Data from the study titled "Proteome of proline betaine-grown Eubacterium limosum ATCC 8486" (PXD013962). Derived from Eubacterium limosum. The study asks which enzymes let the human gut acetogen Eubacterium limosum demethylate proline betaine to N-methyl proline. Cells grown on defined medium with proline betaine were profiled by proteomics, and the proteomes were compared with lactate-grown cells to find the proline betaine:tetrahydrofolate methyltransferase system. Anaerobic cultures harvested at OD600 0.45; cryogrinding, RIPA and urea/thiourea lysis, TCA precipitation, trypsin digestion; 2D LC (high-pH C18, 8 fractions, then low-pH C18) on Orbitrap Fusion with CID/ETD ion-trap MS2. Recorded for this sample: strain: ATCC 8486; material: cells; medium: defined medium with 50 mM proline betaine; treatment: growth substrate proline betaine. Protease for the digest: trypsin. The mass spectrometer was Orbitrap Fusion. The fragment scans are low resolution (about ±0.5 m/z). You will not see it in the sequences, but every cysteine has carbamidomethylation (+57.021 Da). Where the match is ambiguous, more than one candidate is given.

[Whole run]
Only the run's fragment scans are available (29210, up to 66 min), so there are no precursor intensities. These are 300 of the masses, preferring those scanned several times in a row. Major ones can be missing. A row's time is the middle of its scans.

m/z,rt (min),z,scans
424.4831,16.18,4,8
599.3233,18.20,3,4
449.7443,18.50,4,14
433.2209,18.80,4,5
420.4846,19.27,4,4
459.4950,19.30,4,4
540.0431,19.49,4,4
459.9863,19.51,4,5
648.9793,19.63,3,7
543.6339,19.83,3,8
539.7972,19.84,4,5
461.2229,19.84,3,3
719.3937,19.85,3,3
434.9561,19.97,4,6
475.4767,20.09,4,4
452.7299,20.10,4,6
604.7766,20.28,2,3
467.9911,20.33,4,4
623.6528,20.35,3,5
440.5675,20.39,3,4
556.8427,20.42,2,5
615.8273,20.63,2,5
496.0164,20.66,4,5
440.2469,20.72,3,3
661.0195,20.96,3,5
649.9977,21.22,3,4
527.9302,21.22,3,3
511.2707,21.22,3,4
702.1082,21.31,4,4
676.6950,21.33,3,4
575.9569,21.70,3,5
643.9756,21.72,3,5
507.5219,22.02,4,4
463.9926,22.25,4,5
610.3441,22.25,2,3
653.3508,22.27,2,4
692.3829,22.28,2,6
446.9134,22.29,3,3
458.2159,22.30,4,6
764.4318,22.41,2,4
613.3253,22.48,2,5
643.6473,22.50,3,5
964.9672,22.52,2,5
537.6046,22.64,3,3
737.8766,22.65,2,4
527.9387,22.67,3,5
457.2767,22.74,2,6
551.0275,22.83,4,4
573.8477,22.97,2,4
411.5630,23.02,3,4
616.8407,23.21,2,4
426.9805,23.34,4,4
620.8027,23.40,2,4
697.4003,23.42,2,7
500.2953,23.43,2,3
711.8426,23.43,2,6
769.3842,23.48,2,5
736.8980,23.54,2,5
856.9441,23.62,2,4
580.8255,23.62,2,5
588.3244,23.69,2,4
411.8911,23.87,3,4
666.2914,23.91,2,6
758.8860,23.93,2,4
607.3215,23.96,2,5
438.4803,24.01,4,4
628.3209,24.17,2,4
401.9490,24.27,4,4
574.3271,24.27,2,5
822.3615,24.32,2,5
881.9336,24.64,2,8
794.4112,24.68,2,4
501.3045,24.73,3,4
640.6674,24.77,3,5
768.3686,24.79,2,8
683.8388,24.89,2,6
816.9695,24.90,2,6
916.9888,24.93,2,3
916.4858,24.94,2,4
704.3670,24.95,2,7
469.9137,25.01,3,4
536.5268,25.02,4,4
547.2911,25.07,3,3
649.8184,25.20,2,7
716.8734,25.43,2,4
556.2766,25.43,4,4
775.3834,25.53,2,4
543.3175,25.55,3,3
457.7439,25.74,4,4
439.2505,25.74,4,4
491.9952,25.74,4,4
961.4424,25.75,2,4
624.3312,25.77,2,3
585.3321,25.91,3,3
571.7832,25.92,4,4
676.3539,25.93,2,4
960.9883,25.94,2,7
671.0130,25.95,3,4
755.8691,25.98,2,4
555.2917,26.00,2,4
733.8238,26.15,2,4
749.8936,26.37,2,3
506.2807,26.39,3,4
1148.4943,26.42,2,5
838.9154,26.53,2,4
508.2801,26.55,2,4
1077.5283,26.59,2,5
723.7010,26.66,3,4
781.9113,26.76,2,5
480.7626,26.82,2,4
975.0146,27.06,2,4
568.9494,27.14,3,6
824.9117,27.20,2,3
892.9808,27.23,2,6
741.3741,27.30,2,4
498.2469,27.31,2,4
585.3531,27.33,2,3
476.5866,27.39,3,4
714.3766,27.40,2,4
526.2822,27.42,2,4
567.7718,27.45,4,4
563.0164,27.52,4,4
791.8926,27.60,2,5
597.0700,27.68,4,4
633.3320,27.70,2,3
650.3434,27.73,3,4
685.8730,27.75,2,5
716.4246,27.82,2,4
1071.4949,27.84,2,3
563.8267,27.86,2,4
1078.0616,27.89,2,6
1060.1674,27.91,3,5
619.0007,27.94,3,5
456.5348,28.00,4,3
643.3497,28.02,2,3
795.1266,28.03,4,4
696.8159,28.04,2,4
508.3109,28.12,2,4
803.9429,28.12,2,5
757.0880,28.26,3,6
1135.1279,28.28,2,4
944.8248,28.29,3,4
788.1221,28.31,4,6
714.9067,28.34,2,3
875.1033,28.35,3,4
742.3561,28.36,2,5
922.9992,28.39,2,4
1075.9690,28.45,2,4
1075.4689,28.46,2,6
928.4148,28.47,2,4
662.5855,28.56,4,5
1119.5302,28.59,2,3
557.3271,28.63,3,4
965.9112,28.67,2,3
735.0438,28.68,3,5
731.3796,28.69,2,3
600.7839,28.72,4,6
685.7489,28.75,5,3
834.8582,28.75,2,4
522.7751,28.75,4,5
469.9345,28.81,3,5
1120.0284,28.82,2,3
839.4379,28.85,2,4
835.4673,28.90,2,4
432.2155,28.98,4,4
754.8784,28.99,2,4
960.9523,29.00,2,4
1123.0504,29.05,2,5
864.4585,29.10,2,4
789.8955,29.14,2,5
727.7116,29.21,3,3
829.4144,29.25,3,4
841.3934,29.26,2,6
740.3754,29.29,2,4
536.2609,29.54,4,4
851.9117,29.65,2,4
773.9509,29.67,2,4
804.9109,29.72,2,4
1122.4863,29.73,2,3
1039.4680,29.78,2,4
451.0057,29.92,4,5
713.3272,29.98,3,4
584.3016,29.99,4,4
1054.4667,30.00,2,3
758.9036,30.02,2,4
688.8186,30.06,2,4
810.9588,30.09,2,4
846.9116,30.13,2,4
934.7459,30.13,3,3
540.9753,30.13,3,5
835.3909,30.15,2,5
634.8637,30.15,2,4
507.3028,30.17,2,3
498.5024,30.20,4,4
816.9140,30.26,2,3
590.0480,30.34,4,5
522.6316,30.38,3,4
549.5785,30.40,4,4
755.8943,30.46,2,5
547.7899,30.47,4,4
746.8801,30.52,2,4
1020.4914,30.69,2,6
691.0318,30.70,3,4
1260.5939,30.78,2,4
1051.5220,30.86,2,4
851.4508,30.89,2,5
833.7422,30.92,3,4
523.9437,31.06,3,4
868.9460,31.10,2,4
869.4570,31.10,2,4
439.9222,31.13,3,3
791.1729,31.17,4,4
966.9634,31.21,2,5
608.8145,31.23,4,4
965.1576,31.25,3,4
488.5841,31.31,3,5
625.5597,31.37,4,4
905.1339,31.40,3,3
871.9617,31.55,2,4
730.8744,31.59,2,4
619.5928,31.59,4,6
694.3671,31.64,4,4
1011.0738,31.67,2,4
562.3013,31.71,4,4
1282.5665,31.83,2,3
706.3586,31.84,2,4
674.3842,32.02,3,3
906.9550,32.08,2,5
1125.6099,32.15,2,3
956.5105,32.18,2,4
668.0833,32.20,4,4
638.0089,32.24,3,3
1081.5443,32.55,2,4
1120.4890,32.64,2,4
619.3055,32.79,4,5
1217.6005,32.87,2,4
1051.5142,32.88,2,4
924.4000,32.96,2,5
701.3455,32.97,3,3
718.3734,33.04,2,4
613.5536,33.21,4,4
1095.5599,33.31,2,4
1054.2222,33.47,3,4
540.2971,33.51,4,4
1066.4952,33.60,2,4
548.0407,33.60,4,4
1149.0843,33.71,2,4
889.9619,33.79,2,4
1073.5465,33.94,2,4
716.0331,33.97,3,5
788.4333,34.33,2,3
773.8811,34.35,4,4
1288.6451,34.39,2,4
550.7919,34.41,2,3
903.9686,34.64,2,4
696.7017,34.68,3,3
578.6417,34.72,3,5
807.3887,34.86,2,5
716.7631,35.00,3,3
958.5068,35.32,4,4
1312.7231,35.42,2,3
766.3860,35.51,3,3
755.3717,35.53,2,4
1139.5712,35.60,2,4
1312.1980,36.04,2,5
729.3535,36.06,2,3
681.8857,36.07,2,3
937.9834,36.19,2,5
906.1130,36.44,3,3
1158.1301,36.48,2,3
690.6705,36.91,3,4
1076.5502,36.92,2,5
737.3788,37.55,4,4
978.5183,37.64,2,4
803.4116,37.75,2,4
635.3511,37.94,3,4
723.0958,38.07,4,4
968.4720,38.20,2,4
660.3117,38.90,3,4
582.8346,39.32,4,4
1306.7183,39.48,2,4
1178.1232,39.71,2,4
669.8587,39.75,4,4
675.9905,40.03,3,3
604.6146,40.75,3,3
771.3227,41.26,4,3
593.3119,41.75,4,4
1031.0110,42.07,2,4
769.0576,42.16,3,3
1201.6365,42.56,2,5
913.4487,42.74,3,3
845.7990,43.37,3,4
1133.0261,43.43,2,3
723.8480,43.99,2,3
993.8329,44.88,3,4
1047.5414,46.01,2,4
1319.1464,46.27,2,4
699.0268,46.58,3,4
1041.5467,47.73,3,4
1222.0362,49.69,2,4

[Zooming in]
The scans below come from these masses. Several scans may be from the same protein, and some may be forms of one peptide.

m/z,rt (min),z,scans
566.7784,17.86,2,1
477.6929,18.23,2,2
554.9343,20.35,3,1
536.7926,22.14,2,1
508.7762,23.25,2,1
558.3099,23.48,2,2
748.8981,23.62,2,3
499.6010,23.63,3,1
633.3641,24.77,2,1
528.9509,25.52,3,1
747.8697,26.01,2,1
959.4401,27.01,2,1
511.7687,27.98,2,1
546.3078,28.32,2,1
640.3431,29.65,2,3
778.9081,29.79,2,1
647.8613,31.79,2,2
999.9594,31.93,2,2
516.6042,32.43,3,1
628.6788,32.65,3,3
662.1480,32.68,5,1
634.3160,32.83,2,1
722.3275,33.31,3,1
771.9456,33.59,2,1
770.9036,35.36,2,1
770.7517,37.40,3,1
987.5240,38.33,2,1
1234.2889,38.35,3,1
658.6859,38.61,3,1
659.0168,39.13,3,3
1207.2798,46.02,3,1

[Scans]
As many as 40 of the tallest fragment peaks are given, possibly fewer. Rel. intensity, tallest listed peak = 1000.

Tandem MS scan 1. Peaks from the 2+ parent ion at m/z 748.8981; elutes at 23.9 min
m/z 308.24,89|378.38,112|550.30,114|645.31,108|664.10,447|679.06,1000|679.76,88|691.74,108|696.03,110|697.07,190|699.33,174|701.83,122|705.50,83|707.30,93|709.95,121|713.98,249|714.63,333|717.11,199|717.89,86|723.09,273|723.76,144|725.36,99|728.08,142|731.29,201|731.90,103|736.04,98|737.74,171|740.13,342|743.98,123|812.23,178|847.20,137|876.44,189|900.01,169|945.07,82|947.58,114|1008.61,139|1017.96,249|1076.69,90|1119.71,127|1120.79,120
Assigned peaks:
378.38,y3
947.58,y9
1076.69,y10
664.10,y12^2
308.24,b3
550.30,b5
1119.71,b11
876.44,y8 or b9-NH3
740.13,precursor-H2O^2
Rank 1: AVHLEAGQSIICAK (secure)

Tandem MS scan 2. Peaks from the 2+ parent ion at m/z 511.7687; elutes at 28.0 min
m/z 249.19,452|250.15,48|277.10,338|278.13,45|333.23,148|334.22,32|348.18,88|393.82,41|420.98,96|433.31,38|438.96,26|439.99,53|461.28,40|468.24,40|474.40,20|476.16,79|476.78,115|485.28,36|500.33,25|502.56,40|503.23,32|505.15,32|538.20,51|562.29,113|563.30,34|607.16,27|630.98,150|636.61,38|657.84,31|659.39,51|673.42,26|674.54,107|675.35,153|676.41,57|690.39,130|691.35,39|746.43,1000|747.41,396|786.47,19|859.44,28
Assigned peaks:
333.23,y2
562.29,y4
675.35,y5
746.43,y6
277.10,b2
348.18,b3
461.28,b4
690.39,b6
673.42,b6-NH3
249.19,a2
433.31,a4
563.30,y4 iso1
676.41,y5 iso1
691.35,b6 iso1
747.41,y6 iso1
Rank 1: YLAINDWK (secure)

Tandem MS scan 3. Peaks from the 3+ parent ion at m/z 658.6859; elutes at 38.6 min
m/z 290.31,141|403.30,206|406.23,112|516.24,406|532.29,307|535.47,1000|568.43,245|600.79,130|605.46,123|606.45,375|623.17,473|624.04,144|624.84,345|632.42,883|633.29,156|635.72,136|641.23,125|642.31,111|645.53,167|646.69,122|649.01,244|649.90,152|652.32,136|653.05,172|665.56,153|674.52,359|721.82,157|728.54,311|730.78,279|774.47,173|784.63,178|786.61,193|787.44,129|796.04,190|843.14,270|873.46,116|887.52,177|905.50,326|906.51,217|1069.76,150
Assigned peaks:
290.31,y2
403.30,y3
532.29,y4
645.53,y5
774.47,y6
873.46,y7
1069.76,y9
535.47,y9^2
728.54,y13^2
406.23,b3
905.50,b8
600.79,b11^2
665.56,b12^2
721.82,b13^2
786.61,b14^2
843.14,b15^2
887.52,b8-H2O
653.05,precursor-H2O^3
906.51,b8 iso1
Rank 1: YEIIGDTLPVVELELDR (secure)

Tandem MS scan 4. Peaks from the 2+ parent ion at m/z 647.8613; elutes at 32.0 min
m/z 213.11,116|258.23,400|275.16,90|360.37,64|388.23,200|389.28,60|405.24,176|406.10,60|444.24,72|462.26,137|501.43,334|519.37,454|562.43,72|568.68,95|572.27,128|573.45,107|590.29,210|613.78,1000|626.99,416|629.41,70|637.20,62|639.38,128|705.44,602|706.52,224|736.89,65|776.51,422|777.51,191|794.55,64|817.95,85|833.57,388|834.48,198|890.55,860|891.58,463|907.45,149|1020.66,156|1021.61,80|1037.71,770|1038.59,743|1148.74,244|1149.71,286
Assigned peaks:
275.16,y2
388.23,y3
501.43,y4
705.44,y6
776.51,y7
833.57,y8
890.55,y9
1037.71,y10
258.23,b3
405.24,b4
462.26,b5
590.29,b7
794.55,b9
907.45,b10
1020.66,b11
1148.74,b12
444.24,b5-H2O
572.27,b7-H2O
629.41,b8-H2O
562.43,a7
519.37,b6 or y10^2
389.28,y3 iso1
406.10,b4 iso1
706.52,y6 iso1
777.51,y7 iso1
834.48,y8 iso1
891.58,y9 iso1
1021.61,b11 iso1
Rank 1: TGVFGGAGFILQK (secure)

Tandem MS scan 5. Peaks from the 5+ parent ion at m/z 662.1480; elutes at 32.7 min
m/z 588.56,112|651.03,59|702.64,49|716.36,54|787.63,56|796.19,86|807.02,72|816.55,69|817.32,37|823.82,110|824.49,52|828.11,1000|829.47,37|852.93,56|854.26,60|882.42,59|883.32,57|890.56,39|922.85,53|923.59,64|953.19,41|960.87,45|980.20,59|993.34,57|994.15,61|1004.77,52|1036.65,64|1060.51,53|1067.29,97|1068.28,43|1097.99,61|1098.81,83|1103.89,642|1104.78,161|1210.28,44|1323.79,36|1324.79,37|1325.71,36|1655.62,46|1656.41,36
Assigned peaks: no ion series assigned
Rank 1: no peptide assigned

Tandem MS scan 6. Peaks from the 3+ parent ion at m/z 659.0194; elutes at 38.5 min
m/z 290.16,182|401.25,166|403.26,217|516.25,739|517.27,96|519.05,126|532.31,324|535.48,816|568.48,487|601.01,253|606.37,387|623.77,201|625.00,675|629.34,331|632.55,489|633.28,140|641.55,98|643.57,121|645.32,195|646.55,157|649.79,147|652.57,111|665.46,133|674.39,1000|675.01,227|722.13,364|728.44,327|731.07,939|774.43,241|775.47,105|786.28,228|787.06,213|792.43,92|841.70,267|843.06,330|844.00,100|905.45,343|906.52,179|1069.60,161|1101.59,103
Assigned peaks:
290.16,y2
403.26,y3
532.31,y4
645.32,y5
774.43,y6
1069.60,y9
535.48,y9^2
728.44,y13^2
841.70,y15^2
792.43,b7
905.45,b8
1101.59,b10
601.01,b11^2
665.46,b12^2
722.13,b13^2
843.06,b15^2
775.47,y6 iso1
906.52,b8 iso1
Rank 1: YEIIGDTLPVVELELDR isolated at M+1 (secure)

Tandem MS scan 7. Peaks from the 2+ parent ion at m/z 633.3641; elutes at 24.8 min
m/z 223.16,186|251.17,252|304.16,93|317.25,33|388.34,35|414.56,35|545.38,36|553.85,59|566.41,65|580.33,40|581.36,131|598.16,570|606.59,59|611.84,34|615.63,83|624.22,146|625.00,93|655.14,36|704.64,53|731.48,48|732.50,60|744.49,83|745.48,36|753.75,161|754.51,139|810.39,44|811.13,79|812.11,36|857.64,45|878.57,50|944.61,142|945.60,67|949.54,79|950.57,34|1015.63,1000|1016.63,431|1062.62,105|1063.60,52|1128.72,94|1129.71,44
Assigned peaks:
317.25,y3
388.34,y4
615.63,y6
744.49,y7
857.64,y8
944.61,y9
1015.63,y10
1128.72,y11
251.17,b2
878.57,b8
949.54,b9
1062.62,b10
304.16,b3-H2O
223.16,a2
624.22,precursor-H2O^2
745.48,y7 iso1
945.60,y9 iso1
950.57,b9 iso1
1016.63,y10 iso1
1063.60,b10 iso1
1129.71,y11 iso1
Rank 1: HIASIENIAIGK (secure)

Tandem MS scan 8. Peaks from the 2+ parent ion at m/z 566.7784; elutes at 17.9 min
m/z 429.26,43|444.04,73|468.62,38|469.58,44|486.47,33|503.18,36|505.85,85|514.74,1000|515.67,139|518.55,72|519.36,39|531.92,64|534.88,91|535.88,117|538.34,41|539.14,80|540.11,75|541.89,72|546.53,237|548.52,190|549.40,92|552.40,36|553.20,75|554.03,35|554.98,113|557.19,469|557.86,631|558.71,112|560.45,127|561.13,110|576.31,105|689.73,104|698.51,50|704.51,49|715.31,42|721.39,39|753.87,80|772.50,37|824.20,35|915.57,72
Assigned peaks: no ion series assigned
Rank 1: not identified

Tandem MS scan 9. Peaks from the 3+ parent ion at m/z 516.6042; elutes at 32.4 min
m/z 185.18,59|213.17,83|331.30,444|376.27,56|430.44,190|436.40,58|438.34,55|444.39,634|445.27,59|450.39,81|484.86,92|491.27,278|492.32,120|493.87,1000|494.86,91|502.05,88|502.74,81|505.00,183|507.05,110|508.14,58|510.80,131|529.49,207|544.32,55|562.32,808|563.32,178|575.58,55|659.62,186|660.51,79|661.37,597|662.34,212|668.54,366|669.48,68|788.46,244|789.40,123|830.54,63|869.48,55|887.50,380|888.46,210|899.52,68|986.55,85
Assigned peaks:
376.27,y3
491.27,y4
562.32,y5
661.37,y6
331.30,y6^2
438.34,y8^2
502.74,y9^2
668.54,y12^2
213.17,b2
788.46,b7
887.50,b8
444.39,b8^2
986.55,b9
493.87,b9^2
529.49,b10^2
869.48,b8-H2O
484.86,b9-H2O^2
185.18,a2
510.80,precursor-H2O^3
492.32,y4 iso1
563.32,y5 iso1
662.34,y6 iso1
789.40,b7 iso1
888.46,b8 iso1
Rank 1: LVSLMEDVVADTQK (secure)

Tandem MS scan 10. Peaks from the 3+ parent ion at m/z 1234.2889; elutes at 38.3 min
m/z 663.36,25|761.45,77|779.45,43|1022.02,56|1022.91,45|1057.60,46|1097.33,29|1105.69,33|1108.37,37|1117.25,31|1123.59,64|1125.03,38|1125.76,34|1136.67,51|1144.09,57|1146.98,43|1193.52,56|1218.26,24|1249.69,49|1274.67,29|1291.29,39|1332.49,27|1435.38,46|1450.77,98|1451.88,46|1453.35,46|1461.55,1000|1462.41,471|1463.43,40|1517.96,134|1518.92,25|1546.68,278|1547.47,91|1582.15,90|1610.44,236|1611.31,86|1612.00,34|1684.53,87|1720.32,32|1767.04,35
Assigned peaks:
1144.09,y22^2
1193.52,y23^2
1461.55,y27^2
1517.96,y28^2
1546.68,y29^2
1582.15,y30^2
1684.53,y32^2
779.45,b8
1291.29,b25^2
761.45,b8-H2O
Rank 1: YVAFGAGLPYYIVATAPSMDGYASN(deam)VSPLVHNNLK (outside chance); or YVAFGAGLPYYIVATAPSMDGYASNVSPLVHNNLK isolated at M+1 (outside chance); or YVAFGAGLPYYIVATAPSMDGYASNVSPLVHN(deam)NLK (outside chance); or YVAFGAGLPYYIVATAPSMDGYASNVSPLVHNN(deam)LK (outside chance)

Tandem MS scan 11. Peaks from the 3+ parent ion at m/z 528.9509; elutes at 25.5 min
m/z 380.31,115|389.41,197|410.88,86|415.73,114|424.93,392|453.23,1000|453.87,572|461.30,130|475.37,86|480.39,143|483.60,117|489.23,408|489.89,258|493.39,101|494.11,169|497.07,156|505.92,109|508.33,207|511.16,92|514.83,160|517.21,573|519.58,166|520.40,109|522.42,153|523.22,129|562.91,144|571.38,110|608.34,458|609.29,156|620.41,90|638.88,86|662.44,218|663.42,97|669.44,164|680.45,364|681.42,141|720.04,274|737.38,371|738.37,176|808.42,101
Assigned peaks:
461.30,y4
608.34,y5
737.38,y6
808.42,y7
453.23,y8^2
497.07,y9^2
680.45,b7
389.41,b8^2
424.93,b9^2
489.23,b10^2
562.91,b11^2
669.44,b13^2
720.04,b14^2
609.29,y5 iso1
681.42,b7 iso1
738.37,y6 iso1
Rank 1: ALHGLTSPAEFNVTK (secure)

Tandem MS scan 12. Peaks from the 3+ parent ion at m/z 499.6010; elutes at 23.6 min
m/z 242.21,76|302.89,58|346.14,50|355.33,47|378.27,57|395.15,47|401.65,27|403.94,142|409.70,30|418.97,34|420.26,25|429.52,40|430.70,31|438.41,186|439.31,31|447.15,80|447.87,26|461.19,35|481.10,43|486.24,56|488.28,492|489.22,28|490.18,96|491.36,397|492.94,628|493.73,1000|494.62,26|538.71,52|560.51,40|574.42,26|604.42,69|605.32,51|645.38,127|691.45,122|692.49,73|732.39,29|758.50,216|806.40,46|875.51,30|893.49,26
Assigned peaks:
378.27,y3
491.36,y4
604.42,y5
691.45,y6
806.40,b8
403.94,b8^2
893.49,b9
560.51,b11^2
875.51,b9-H2O
438.41,b9-H2O^2
493.73,precursor-H2O^3
Rank 1: AVHLEAGQSIICAK (probable)

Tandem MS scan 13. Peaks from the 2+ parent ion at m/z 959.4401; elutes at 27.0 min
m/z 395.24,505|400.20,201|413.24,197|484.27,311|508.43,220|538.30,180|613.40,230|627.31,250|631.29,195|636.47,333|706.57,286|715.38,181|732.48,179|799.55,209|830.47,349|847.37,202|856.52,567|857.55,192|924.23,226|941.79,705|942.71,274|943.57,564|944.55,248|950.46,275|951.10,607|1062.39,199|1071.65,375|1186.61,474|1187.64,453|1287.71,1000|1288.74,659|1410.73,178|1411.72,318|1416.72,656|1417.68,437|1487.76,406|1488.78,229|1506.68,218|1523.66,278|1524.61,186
Assigned peaks:
395.24,y3
508.43,y4
636.47,y5
799.55,y6
856.52,y7
943.57,y8
1071.65,y9
1186.61,y10
1287.71,y11
1416.72,y12
1487.76,y13
830.47,y15^2
631.29,b6
732.48,b7
847.37,b8
1062.39,b10
1410.73,b13
1523.66,b14
413.24,b4-H2O
484.27,b5-H2O
613.40,b6-H2O
715.38,b7-NH3
1506.68,b14-NH3
950.46,precursor-H2O^2
857.55,y7 iso1
944.55,y8 iso1
1288.74,y11 iso1
1417.68,y12 iso1
1488.78,y13 iso1
1524.61,b14 iso1
Rank 1: EETAAETDQSGYQLTFK (secure)

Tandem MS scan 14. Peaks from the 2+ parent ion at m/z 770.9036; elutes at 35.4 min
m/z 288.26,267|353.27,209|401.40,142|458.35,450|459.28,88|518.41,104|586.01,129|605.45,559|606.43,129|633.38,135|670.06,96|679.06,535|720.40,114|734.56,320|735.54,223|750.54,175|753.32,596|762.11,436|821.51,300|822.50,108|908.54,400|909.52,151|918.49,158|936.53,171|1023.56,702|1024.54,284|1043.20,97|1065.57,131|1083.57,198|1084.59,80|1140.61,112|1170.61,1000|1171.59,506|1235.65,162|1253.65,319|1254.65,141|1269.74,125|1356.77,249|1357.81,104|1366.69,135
Assigned peaks:
288.26,y2
401.40,y3
458.35,y4
605.45,y5
734.56,y6
821.51,y7
908.54,y8
1023.56,y9
1170.61,y10
586.01,y10^2
1269.74,y11
1356.77,y12
679.06,y12^2
518.41,b5
633.38,b6
720.40,b7
936.53,b9
1083.57,b10
1140.61,b11
1253.65,b12
1366.69,b13
670.06,y12-H2O^2
353.27,b4-H2O
918.49,b9-H2O
1065.57,b10-H2O
1235.65,b12-H2O
762.11,precursor-H2O^2
459.28,y4 iso1
606.43,y5 iso1
822.50,y7 iso1
909.52,y8 iso1
1024.54,y9 iso1
1084.59,b10 iso1
1171.59,y10 iso1
1254.65,b12 iso1
1357.81,y12 iso1
Rank 1: AISVFDSSEFGILR (secure)

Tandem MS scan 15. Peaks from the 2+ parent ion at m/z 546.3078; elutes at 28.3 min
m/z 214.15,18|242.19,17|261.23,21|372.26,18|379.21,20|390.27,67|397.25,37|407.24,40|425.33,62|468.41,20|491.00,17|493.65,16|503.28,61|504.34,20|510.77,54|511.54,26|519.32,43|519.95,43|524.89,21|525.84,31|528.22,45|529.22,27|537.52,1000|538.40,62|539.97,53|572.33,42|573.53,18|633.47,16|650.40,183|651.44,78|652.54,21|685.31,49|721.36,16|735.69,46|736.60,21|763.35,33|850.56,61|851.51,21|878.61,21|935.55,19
Assigned peaks:
261.23,y2
390.27,y3
503.28,y4
650.40,y5
850.56,y7
242.19,b2
425.33,b4-NH3
572.33,b5-NH3
214.15,a2
537.52,precursor-H2O^2
504.34,y4 iso1
651.44,y5 iso1
851.51,y7 iso1
Rank 1: QLSIFIENK (secure)

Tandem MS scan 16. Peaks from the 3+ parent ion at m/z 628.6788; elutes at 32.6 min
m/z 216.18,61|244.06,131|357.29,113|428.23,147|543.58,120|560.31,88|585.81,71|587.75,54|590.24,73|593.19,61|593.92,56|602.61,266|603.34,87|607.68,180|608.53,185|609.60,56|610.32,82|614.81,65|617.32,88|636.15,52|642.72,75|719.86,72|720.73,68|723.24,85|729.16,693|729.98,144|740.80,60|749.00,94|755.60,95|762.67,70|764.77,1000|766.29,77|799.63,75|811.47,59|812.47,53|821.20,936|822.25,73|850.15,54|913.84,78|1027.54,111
Assigned peaks: no ion series assigned
Rank 1: no confident match

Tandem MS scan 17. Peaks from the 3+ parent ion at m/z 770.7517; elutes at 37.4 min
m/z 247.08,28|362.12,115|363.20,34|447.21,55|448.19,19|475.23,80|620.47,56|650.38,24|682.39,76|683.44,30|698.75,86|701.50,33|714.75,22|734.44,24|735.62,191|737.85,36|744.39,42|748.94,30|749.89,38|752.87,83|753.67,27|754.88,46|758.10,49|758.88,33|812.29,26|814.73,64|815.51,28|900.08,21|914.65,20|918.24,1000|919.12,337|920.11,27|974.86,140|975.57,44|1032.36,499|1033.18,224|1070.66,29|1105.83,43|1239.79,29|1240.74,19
Assigned peaks:
682.39,y6
1239.79,y11
620.47,y11^2
698.75,y12^2
754.88,y13^2
812.29,y14^2
918.24,y16^2
974.86,y17^2
1032.36,y18^2
1105.83,y19^2
247.08,b2
362.12,b3
475.23,b4
1070.66,b9
701.50,b12^2
758.10,b13^2
814.73,b14^2
748.94,b13-H2O^2
447.21,a4
683.44,y6 iso1
1240.74,y11 iso1
Rank 1: VFDLPDNIRPYAIIPFGYAK isolated at M+1 (secure)

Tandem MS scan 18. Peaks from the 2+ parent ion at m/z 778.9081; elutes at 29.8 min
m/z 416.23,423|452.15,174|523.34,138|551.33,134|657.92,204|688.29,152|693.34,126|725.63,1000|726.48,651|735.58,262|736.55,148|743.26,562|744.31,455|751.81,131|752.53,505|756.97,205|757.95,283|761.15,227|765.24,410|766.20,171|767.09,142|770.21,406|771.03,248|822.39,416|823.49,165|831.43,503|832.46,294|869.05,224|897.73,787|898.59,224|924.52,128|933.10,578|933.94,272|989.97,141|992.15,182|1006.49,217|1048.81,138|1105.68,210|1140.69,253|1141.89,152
Assigned peaks:
765.24,y6
822.39,y7
1006.49,y9
452.15,b5
551.33,b6
735.58,b8
523.34,a6
1105.68,y10 or b12-NH3
770.21,precursor-H2O^2
736.55,b8 iso1
766.20,y6 iso1
823.49,y7 iso1
Rank 1: VPAAIVALGNTDEMR (probable)

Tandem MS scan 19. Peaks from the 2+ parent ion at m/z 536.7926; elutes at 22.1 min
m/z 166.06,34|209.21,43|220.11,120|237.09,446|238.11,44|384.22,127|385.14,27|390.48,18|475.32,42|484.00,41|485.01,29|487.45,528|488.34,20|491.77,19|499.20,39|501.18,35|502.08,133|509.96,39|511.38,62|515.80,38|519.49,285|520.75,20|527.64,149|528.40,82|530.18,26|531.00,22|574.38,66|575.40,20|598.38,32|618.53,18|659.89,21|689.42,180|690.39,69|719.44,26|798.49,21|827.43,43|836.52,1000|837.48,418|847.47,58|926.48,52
Assigned peaks:
475.32,y4
574.38,y5
689.42,y6
836.52,y7
487.45,y8^2
237.09,b2
384.22,b3
499.20,b4
598.38,b5
827.43,b7
926.48,b8
220.11,b2-NH3
209.21,a2
527.64,precursor-H2O^2
385.14,b3 iso1
575.40,y5 iso1
690.39,y6 iso1
837.48,y7 iso1
Rank 1: VHFDVTQVK (secure)

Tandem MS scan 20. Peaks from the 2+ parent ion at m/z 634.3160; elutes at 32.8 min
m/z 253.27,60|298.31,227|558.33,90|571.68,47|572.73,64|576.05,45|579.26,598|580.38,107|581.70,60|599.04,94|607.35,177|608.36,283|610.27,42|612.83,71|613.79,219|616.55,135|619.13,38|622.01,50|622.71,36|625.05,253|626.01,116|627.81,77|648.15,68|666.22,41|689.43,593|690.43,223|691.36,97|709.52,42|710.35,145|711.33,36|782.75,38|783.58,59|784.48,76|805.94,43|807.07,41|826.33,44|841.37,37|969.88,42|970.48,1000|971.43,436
Assigned peaks:
579.26,y6
710.35,y7
970.48,y9
298.31,b3
558.33,b5
689.43,b6
580.38,y6 iso1
690.43,b6 iso1
711.33,y7 iso1
971.43,y9 iso1
Rank 1: ALIPYMPTSTSS (probable)

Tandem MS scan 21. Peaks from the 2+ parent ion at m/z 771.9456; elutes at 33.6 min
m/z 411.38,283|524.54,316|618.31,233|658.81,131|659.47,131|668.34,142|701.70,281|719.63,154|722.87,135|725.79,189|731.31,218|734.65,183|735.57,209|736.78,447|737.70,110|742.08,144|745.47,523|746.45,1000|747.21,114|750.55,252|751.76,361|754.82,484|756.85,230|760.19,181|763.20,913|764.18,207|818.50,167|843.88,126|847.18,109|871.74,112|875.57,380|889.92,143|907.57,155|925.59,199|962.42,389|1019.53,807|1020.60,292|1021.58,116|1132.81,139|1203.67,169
Assigned peaks:
618.31,y5
731.31,y6
818.50,y7
875.57,y8
962.42,y9
1019.53,y10
1132.81,y11
1203.67,y12
658.81,y13^2
411.38,b4
524.54,b5
668.34,b7
925.59,b10
907.57,b10-H2O
763.20,precursor-H2O^2
1020.60,y10 iso1
Rank 1: LIIAIGSGSLNDLTR (secure)

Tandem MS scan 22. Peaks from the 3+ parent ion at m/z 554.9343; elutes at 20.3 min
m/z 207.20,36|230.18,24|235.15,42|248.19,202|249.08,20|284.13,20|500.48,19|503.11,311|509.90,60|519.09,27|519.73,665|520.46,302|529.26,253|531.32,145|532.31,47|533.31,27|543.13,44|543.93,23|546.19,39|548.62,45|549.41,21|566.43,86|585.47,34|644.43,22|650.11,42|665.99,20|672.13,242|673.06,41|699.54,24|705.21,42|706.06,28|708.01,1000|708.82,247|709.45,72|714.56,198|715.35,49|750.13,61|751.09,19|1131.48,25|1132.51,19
Assigned peaks:
248.19,y2
531.32,y5
644.43,y6
519.73,y9^2
585.47,y10^2
714.56,y12^2
235.15,b2
509.90,b8^2
1131.48,b9
566.43,b9^2
708.01,b12^2
230.18,y2-H2O
207.20,a2
532.31,y5 iso1
1132.51,b9 iso1
Rank 1: YAEEMKEHLPADTK isolated at M+1 (secure)

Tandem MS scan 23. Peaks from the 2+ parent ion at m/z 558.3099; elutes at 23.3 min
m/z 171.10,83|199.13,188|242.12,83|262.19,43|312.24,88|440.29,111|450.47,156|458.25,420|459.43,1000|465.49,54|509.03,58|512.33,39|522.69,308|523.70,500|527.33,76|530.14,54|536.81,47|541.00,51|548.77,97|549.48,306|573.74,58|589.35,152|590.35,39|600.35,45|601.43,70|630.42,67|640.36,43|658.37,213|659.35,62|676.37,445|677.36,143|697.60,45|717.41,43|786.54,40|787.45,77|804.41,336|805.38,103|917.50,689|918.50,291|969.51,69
Assigned peaks:
262.19,y2
458.25,y4
589.35,y5
676.37,y6
804.41,y7
917.50,y8
459.43,y8^2
509.03,y9^2
199.13,b2
312.24,b3
440.29,b4
527.33,b5
658.37,b6
969.51,b9
786.54,y7-H2O
787.45,y7-NH3
450.47,y8-H2O^2
640.36,b6-H2O
171.10,a2
630.42,a6
549.48,precursor-H2O^2
590.35,y5 iso1
677.36,y6 iso1
805.38,y7 iso1
918.50,y8 iso1
Rank 1: VVLQSMPVDK (secure)

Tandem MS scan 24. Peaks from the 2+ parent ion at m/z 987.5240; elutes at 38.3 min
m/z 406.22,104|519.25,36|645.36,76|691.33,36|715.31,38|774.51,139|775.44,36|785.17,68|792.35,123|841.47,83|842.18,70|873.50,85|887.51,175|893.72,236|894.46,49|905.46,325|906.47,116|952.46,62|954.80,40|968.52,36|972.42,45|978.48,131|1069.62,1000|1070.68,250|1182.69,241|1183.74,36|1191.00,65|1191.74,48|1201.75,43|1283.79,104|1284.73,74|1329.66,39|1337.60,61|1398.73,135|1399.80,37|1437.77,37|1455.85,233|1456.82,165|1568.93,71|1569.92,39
Same neutral mass as scan 3, at another charge and at about the same time. The peaks in common include scan 3's b3, b8, y5, y6, y7 and y9.
Assigned peaks:
645.36,y5
774.51,y6
873.50,y7
972.42,y8
1069.62,y9
1182.69,y10
1283.79,y11
1398.73,y12
1455.85,y13
1568.93,y14
785.17,y14^2
841.47,y15^2
406.22,b3
519.25,b4
691.33,b6
792.35,b7
905.46,b8
1329.66,b12
1437.77,y13-H2O
887.51,b8-H2O
978.48,precursor-H2O^2
775.44,y6 iso1
906.47,b8 iso1
1070.68,y9 iso1
1183.74,y10 iso1
1284.73,y11 iso1
1399.80,y12 iso1
1456.82,y13 iso1
1569.92,y14 iso1
Rank 1: YEIIGDTLPVVELELDR (secure)

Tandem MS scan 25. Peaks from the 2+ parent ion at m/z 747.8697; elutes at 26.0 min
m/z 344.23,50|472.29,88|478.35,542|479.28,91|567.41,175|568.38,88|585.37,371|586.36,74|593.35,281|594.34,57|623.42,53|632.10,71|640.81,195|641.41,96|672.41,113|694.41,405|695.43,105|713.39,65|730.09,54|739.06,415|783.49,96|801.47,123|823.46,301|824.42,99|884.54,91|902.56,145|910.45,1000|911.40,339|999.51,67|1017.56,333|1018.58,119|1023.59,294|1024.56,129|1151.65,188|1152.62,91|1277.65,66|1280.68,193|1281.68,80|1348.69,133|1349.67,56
Assigned peaks:
478.35,y4
593.35,y5
694.41,y6
823.46,y7
910.45,y8
1023.59,y9
1151.65,y10
1280.68,y11
640.81,y11^2
344.23,b3
472.29,b4
585.37,b5
672.41,b6
801.47,b7
902.56,b8
1017.56,b9
1277.65,b11
1348.69,b12
632.10,y11-H2O^2
567.41,b5-H2O
783.49,b7-H2O
884.54,b8-H2O
999.51,b9-H2O
739.06,precursor-H2O^2
479.28,y4 iso1
586.36,b5 iso1
594.34,y5 iso1
695.43,y6 iso1
824.42,y7 iso1
911.40,y8 iso1
1018.58,b9 iso1
1024.56,y9 iso1
1152.62,y10 iso1
1281.68,y11 iso1
1349.67,b12 iso1
Rank 1: TLEQLSETDPYAK (secure)

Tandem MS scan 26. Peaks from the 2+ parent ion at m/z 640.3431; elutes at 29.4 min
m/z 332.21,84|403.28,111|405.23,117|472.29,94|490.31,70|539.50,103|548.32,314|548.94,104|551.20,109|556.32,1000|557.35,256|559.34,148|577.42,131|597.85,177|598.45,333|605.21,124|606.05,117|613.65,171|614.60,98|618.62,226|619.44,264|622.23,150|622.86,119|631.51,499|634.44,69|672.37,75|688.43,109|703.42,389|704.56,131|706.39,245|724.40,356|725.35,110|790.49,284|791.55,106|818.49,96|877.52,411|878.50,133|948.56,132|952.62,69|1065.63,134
Assigned peaks:
556.32,y5
703.42,y6
790.49,y7
877.52,y8
948.56,y9
548.32,y10^2
332.21,b3
403.28,b4
490.31,b5
577.42,b6
724.40,b7
472.29,b5-H2O
559.34,b6-H2O
706.39,b7-H2O
631.51,precursor-H2O^2
557.35,y5 iso1
704.56,y6 iso1
725.35,b7 iso1
791.55,y7 iso1
Rank 1: IAFASSFPGNIR (secure)

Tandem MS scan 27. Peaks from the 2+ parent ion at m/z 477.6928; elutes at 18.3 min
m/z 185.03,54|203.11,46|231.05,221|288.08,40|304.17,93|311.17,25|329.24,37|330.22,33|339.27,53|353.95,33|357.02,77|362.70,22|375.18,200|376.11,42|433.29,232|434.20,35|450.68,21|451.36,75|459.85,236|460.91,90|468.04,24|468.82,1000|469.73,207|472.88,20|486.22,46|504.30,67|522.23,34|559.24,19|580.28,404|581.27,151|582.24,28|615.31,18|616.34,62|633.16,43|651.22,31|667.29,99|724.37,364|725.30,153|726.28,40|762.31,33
Assigned peaks:
304.17,y2
433.29,y3
580.28,y4
667.29,y5
724.37,y6
362.70,y6^2
231.05,b2
288.08,b3
375.18,b4
522.23,b5
651.22,b6
357.02,b4-H2O
504.30,b5-H2O
633.16,b6-H2O
762.31,b7-H2O
203.11,a2
468.82,precursor-H2O^2
376.11,b4 iso1
434.20,y3 iso1
581.27,y4 iso1
725.30,y6 iso1
Rank 1: DDGSFEER (secure)

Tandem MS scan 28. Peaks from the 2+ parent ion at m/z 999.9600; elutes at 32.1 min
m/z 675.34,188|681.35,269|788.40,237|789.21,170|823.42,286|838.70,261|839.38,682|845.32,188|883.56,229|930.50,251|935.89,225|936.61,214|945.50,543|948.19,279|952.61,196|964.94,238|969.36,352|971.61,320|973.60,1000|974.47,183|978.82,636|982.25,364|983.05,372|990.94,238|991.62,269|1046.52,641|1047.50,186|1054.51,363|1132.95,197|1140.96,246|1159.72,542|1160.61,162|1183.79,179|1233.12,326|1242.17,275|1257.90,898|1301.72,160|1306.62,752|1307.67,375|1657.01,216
Assigned peaks:
681.35,y6
945.50,y8
1046.52,y9
1159.72,y10
1306.62,y11
839.38,y15^2
1054.51,b10
675.34,b7-H2O
823.42,b8-NH3
1301.72,b12-NH3
990.94,precursor-H2O^2
1047.50,y9 iso1
1160.61,y10 iso1
1307.67,y11 iso1
Rank 1: SFSGNSLFLTTYTCTGDK (probable)

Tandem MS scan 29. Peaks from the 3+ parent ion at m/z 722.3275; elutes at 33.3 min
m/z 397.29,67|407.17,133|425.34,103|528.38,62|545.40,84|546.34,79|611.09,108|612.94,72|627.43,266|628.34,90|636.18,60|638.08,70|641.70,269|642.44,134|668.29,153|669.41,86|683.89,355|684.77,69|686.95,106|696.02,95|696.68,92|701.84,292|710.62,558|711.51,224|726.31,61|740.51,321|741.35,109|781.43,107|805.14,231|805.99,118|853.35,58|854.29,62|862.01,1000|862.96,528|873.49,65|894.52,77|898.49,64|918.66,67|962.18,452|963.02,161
Assigned peaks:
611.09,y5
726.31,y6
873.49,y7
627.43,y10^2
683.89,y11^2
740.51,y12^2
805.14,y13^2
862.01,y14^2
918.66,y15^2
612.94,y15^3
962.18,y16^2
641.70,y16^3
425.34,b4-H2O
668.29,b6-H2O
781.43,b7-H2O
894.52,b8-H2O
669.41,b6-H2O iso1
Rank 1: ELSINELINHEFDCSCGK (secure)

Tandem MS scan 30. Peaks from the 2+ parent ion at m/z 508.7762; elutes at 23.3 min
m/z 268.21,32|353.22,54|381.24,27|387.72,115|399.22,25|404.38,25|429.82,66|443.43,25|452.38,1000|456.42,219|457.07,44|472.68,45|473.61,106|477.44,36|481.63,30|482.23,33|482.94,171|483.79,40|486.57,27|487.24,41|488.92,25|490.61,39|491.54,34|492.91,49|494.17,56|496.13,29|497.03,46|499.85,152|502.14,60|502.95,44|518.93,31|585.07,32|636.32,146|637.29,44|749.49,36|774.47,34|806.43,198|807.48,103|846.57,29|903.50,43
Assigned peaks:
636.32,y5
749.49,y6
806.43,y7
903.50,y8
452.38,y8^2
268.21,b3
381.24,b4
487.24,y4-H2O
494.17,b5-H2O
499.85,precursor-H2O^2
637.29,y5 iso1
807.48,y7 iso1
Rank 1: LPGIMETQK (secure)

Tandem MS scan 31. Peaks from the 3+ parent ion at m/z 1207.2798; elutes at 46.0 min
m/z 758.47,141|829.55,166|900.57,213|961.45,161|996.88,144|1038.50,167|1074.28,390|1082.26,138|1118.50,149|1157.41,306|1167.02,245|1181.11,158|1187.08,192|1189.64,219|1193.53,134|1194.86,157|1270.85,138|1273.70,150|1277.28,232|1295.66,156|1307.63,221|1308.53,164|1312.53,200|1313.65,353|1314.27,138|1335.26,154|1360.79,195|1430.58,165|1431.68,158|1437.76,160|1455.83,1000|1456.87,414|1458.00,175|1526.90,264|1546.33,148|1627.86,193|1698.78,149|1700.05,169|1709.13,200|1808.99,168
Assigned peaks:
758.47,y8
829.55,y9
900.57,y10
1455.83,y15
1526.90,y16
1627.86,y17
1157.41,y24^2
1307.63,b12
1808.99,b17
961.45,b18^2
996.88,b19^2
1360.79,b26^2
1709.13,b34^2
1437.76,y15-H2O
1038.50,b20-H2O^2
1074.28,b21-H2O^2
1700.05,b34-H2O^2
1308.53,b12 iso1
1456.87,y15 iso1
Rank 1: ITYSAECANAIIGDTDILATAPDVMIAAGLGDVLGK (probable)

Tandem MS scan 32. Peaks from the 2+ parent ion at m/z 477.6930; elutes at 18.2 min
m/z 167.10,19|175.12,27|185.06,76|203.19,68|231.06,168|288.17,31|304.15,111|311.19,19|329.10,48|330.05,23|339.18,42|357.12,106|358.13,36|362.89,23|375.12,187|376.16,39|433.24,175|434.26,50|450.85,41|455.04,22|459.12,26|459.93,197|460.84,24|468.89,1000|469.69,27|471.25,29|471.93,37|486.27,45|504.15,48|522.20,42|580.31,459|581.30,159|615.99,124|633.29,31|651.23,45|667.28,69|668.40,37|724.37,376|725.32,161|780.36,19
The same precursor as scan 27 and at about the same time. Shared peaks include scan 27's b4, b5, b6, y2, y3, y4, y5 and y6.
Assigned peaks:
175.12,y1
304.15,y2
433.24,y3
580.31,y4
667.28,y5
724.37,y6
231.06,b2
288.17,b3
375.12,b4
522.20,b5
651.23,b6
780.36,b7
357.12,b4-H2O
504.15,b5-H2O
633.29,b6-H2O
203.19,a2
468.89,precursor-H2O^2
358.13,b4-H2O iso1
376.16,b4 iso1
434.26,y3 iso1
581.30,y4 iso1
668.40,y5 iso1
725.32,y6 iso1
Rank 1: DDGSFEER (secure)

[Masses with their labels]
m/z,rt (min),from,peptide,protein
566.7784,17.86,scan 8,unknown,-
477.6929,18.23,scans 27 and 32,DDGSFEER,Lipoprotein (A0AAC9QVJ7)
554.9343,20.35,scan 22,YAEEMKEHLPADTK isolated at M+1,Sn-glycerol-1-phosphate dehydrogenase (A0ABT5UIC9)
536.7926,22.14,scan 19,VHFDVTQVK,TIGR00266 family protein (A0AAC9QSW6)
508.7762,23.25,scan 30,LPGIMETQK,Sn-glycerol-1-phosphate dehydrogenase (A0ABT5UIC9)
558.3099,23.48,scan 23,VVLQSMPVDK,TIGR00266 family protein (A0AAC9QSW6)
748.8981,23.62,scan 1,AVHLEAGQSIICAK,TIGR00266 family protein (A0AAC9QSW6)
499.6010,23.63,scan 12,AVHLEAGQSIICAK,TIGR00266 family protein (A0AAC9QSW6)
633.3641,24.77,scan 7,HIASIENIAIGK,Sn-glycerol-1-phosphate dehydrogenase (A0ABT5UIC9)
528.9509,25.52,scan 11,ALHGLTSPAEFNVTK,Sn-glycerol-1-phosphate dehydrogenase (A0ABT5UIC9)
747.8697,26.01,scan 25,TLEQLSETDPYAK,Nitroreductase family protein (A0AAC9QWV9)
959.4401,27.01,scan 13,EETAAETDQSGYQLTFK,Lipoprotein (A0AAC9QVJ7)
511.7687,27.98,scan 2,YLAINDWK,Sn-glycerol-1-phosphate dehydrogenase (A0ABT5UIC9)
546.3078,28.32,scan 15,QLSIFIENK,Amino acid-binding protein (A0A0U3FR85)
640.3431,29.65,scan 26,IAFASSFPGNIR,TIGR00266 family protein (A0AAC9QSW6)
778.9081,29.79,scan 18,VPAAIVALGNTDEMR,Nitroreductase family protein (A0AAC9QWV9)
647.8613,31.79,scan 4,TGVFGGAGFILQK,TIGR00266 family protein (A0AAC9QSW6)
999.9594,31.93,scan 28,SFSGNSLFLTTYTCTGDK,TIGR00266 family protein (A0AAC9QSW6)
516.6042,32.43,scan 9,LVSLMEDVVADTQK,Sn-glycerol-1-phosphate dehydrogenase (A0ABT5UIC9)
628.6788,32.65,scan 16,unknown,-
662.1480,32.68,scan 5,unknown,-
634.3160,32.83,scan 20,ALIPYMPTSTSS,TIGR00266 family protein (A0AAC9QSW6)
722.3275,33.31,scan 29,ELSINELINHEFDCSCGK,Sn-glycerol-1-phosphate dehydrogenase (A0ABT5UIC9)
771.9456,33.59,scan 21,LIIAIGSGSLNDLTR,Sn-glycerol-1-phosphate dehydrogenase (A0ABT5UIC9)
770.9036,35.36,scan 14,AISVFDSSEFGILR,Amino acid-binding protein (A0A0U3FR85)
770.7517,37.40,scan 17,VFDLPDNIRPYAIIPFGYAK isolated at M+1,Nitroreductase family protein (A0AAC9QWV9)
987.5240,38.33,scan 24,YEIIGDTLPVVELELDR,TIGR00266 family protein (A0AAC9QSW6)
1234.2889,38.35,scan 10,YVAFGAGLPYYIVATAPSMDGYASN(deam)VSPLVHNNLK (uncertain),Sn-glycerol-1-phosphate dehydrogenase (A0ABT5UIC9)
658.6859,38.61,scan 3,YEIIGDTLPVVELELDR,TIGR00266 family protein (A0AAC9QSW6)
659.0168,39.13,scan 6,YEIIGDTLPVVELELDR isolated at M+1,TIGR00266 family protein (A0AAC9QSW6)
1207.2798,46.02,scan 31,ITYSAECANAIIGDTDILATAPDVMIAAGLGDVLGK,Sn-glycerol-1-phosphate dehydrogenase (A0ABT5UIC9)

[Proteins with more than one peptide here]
- Scans 1, 3, 4, 6, 12, 19, 20, 23, 24, 26 and 28: 8 peptides of TIGR00266 family protein (B2M23_05970, A0AAC9QSW6). These scans cover residues 3-19, 54-71, 74-99, 121-133, 173-181, 204-213 and 217-228 of its 228 residues.
- Scans 2, 7, 9, 10, 11, 21, 22, 29, 30 and 31: 10 peptides of Sn-glycerol-1-phosphate dehydrogenase (PTZ04_00180, A0ABT5UIC9). These scans cover residues 5-22, 24-35, 41-49, 105-212, 384-397 and 404-418 of its 460 residues.
- Scans 13, 27 and 32: 2 peptides of Lipoprotein (B2M23_13745, A0AAC9QVJ7). These scans cover residues 34-58 of its 143 residues.
- Scans 14 and 15: 2 peptides of Amino acid-binding protein (B2M23_18580, A0A0U3FR85). These scans cover residues 5-13 and 33-46 of its 145 residues.
- Scans 17, 18 and 25: 3 peptides of Nitroreductase family protein (B2M23_16820, A0AAC9QWV9). These scans cover residues 52-64, 69-83 and 128-147 of its 169 residues.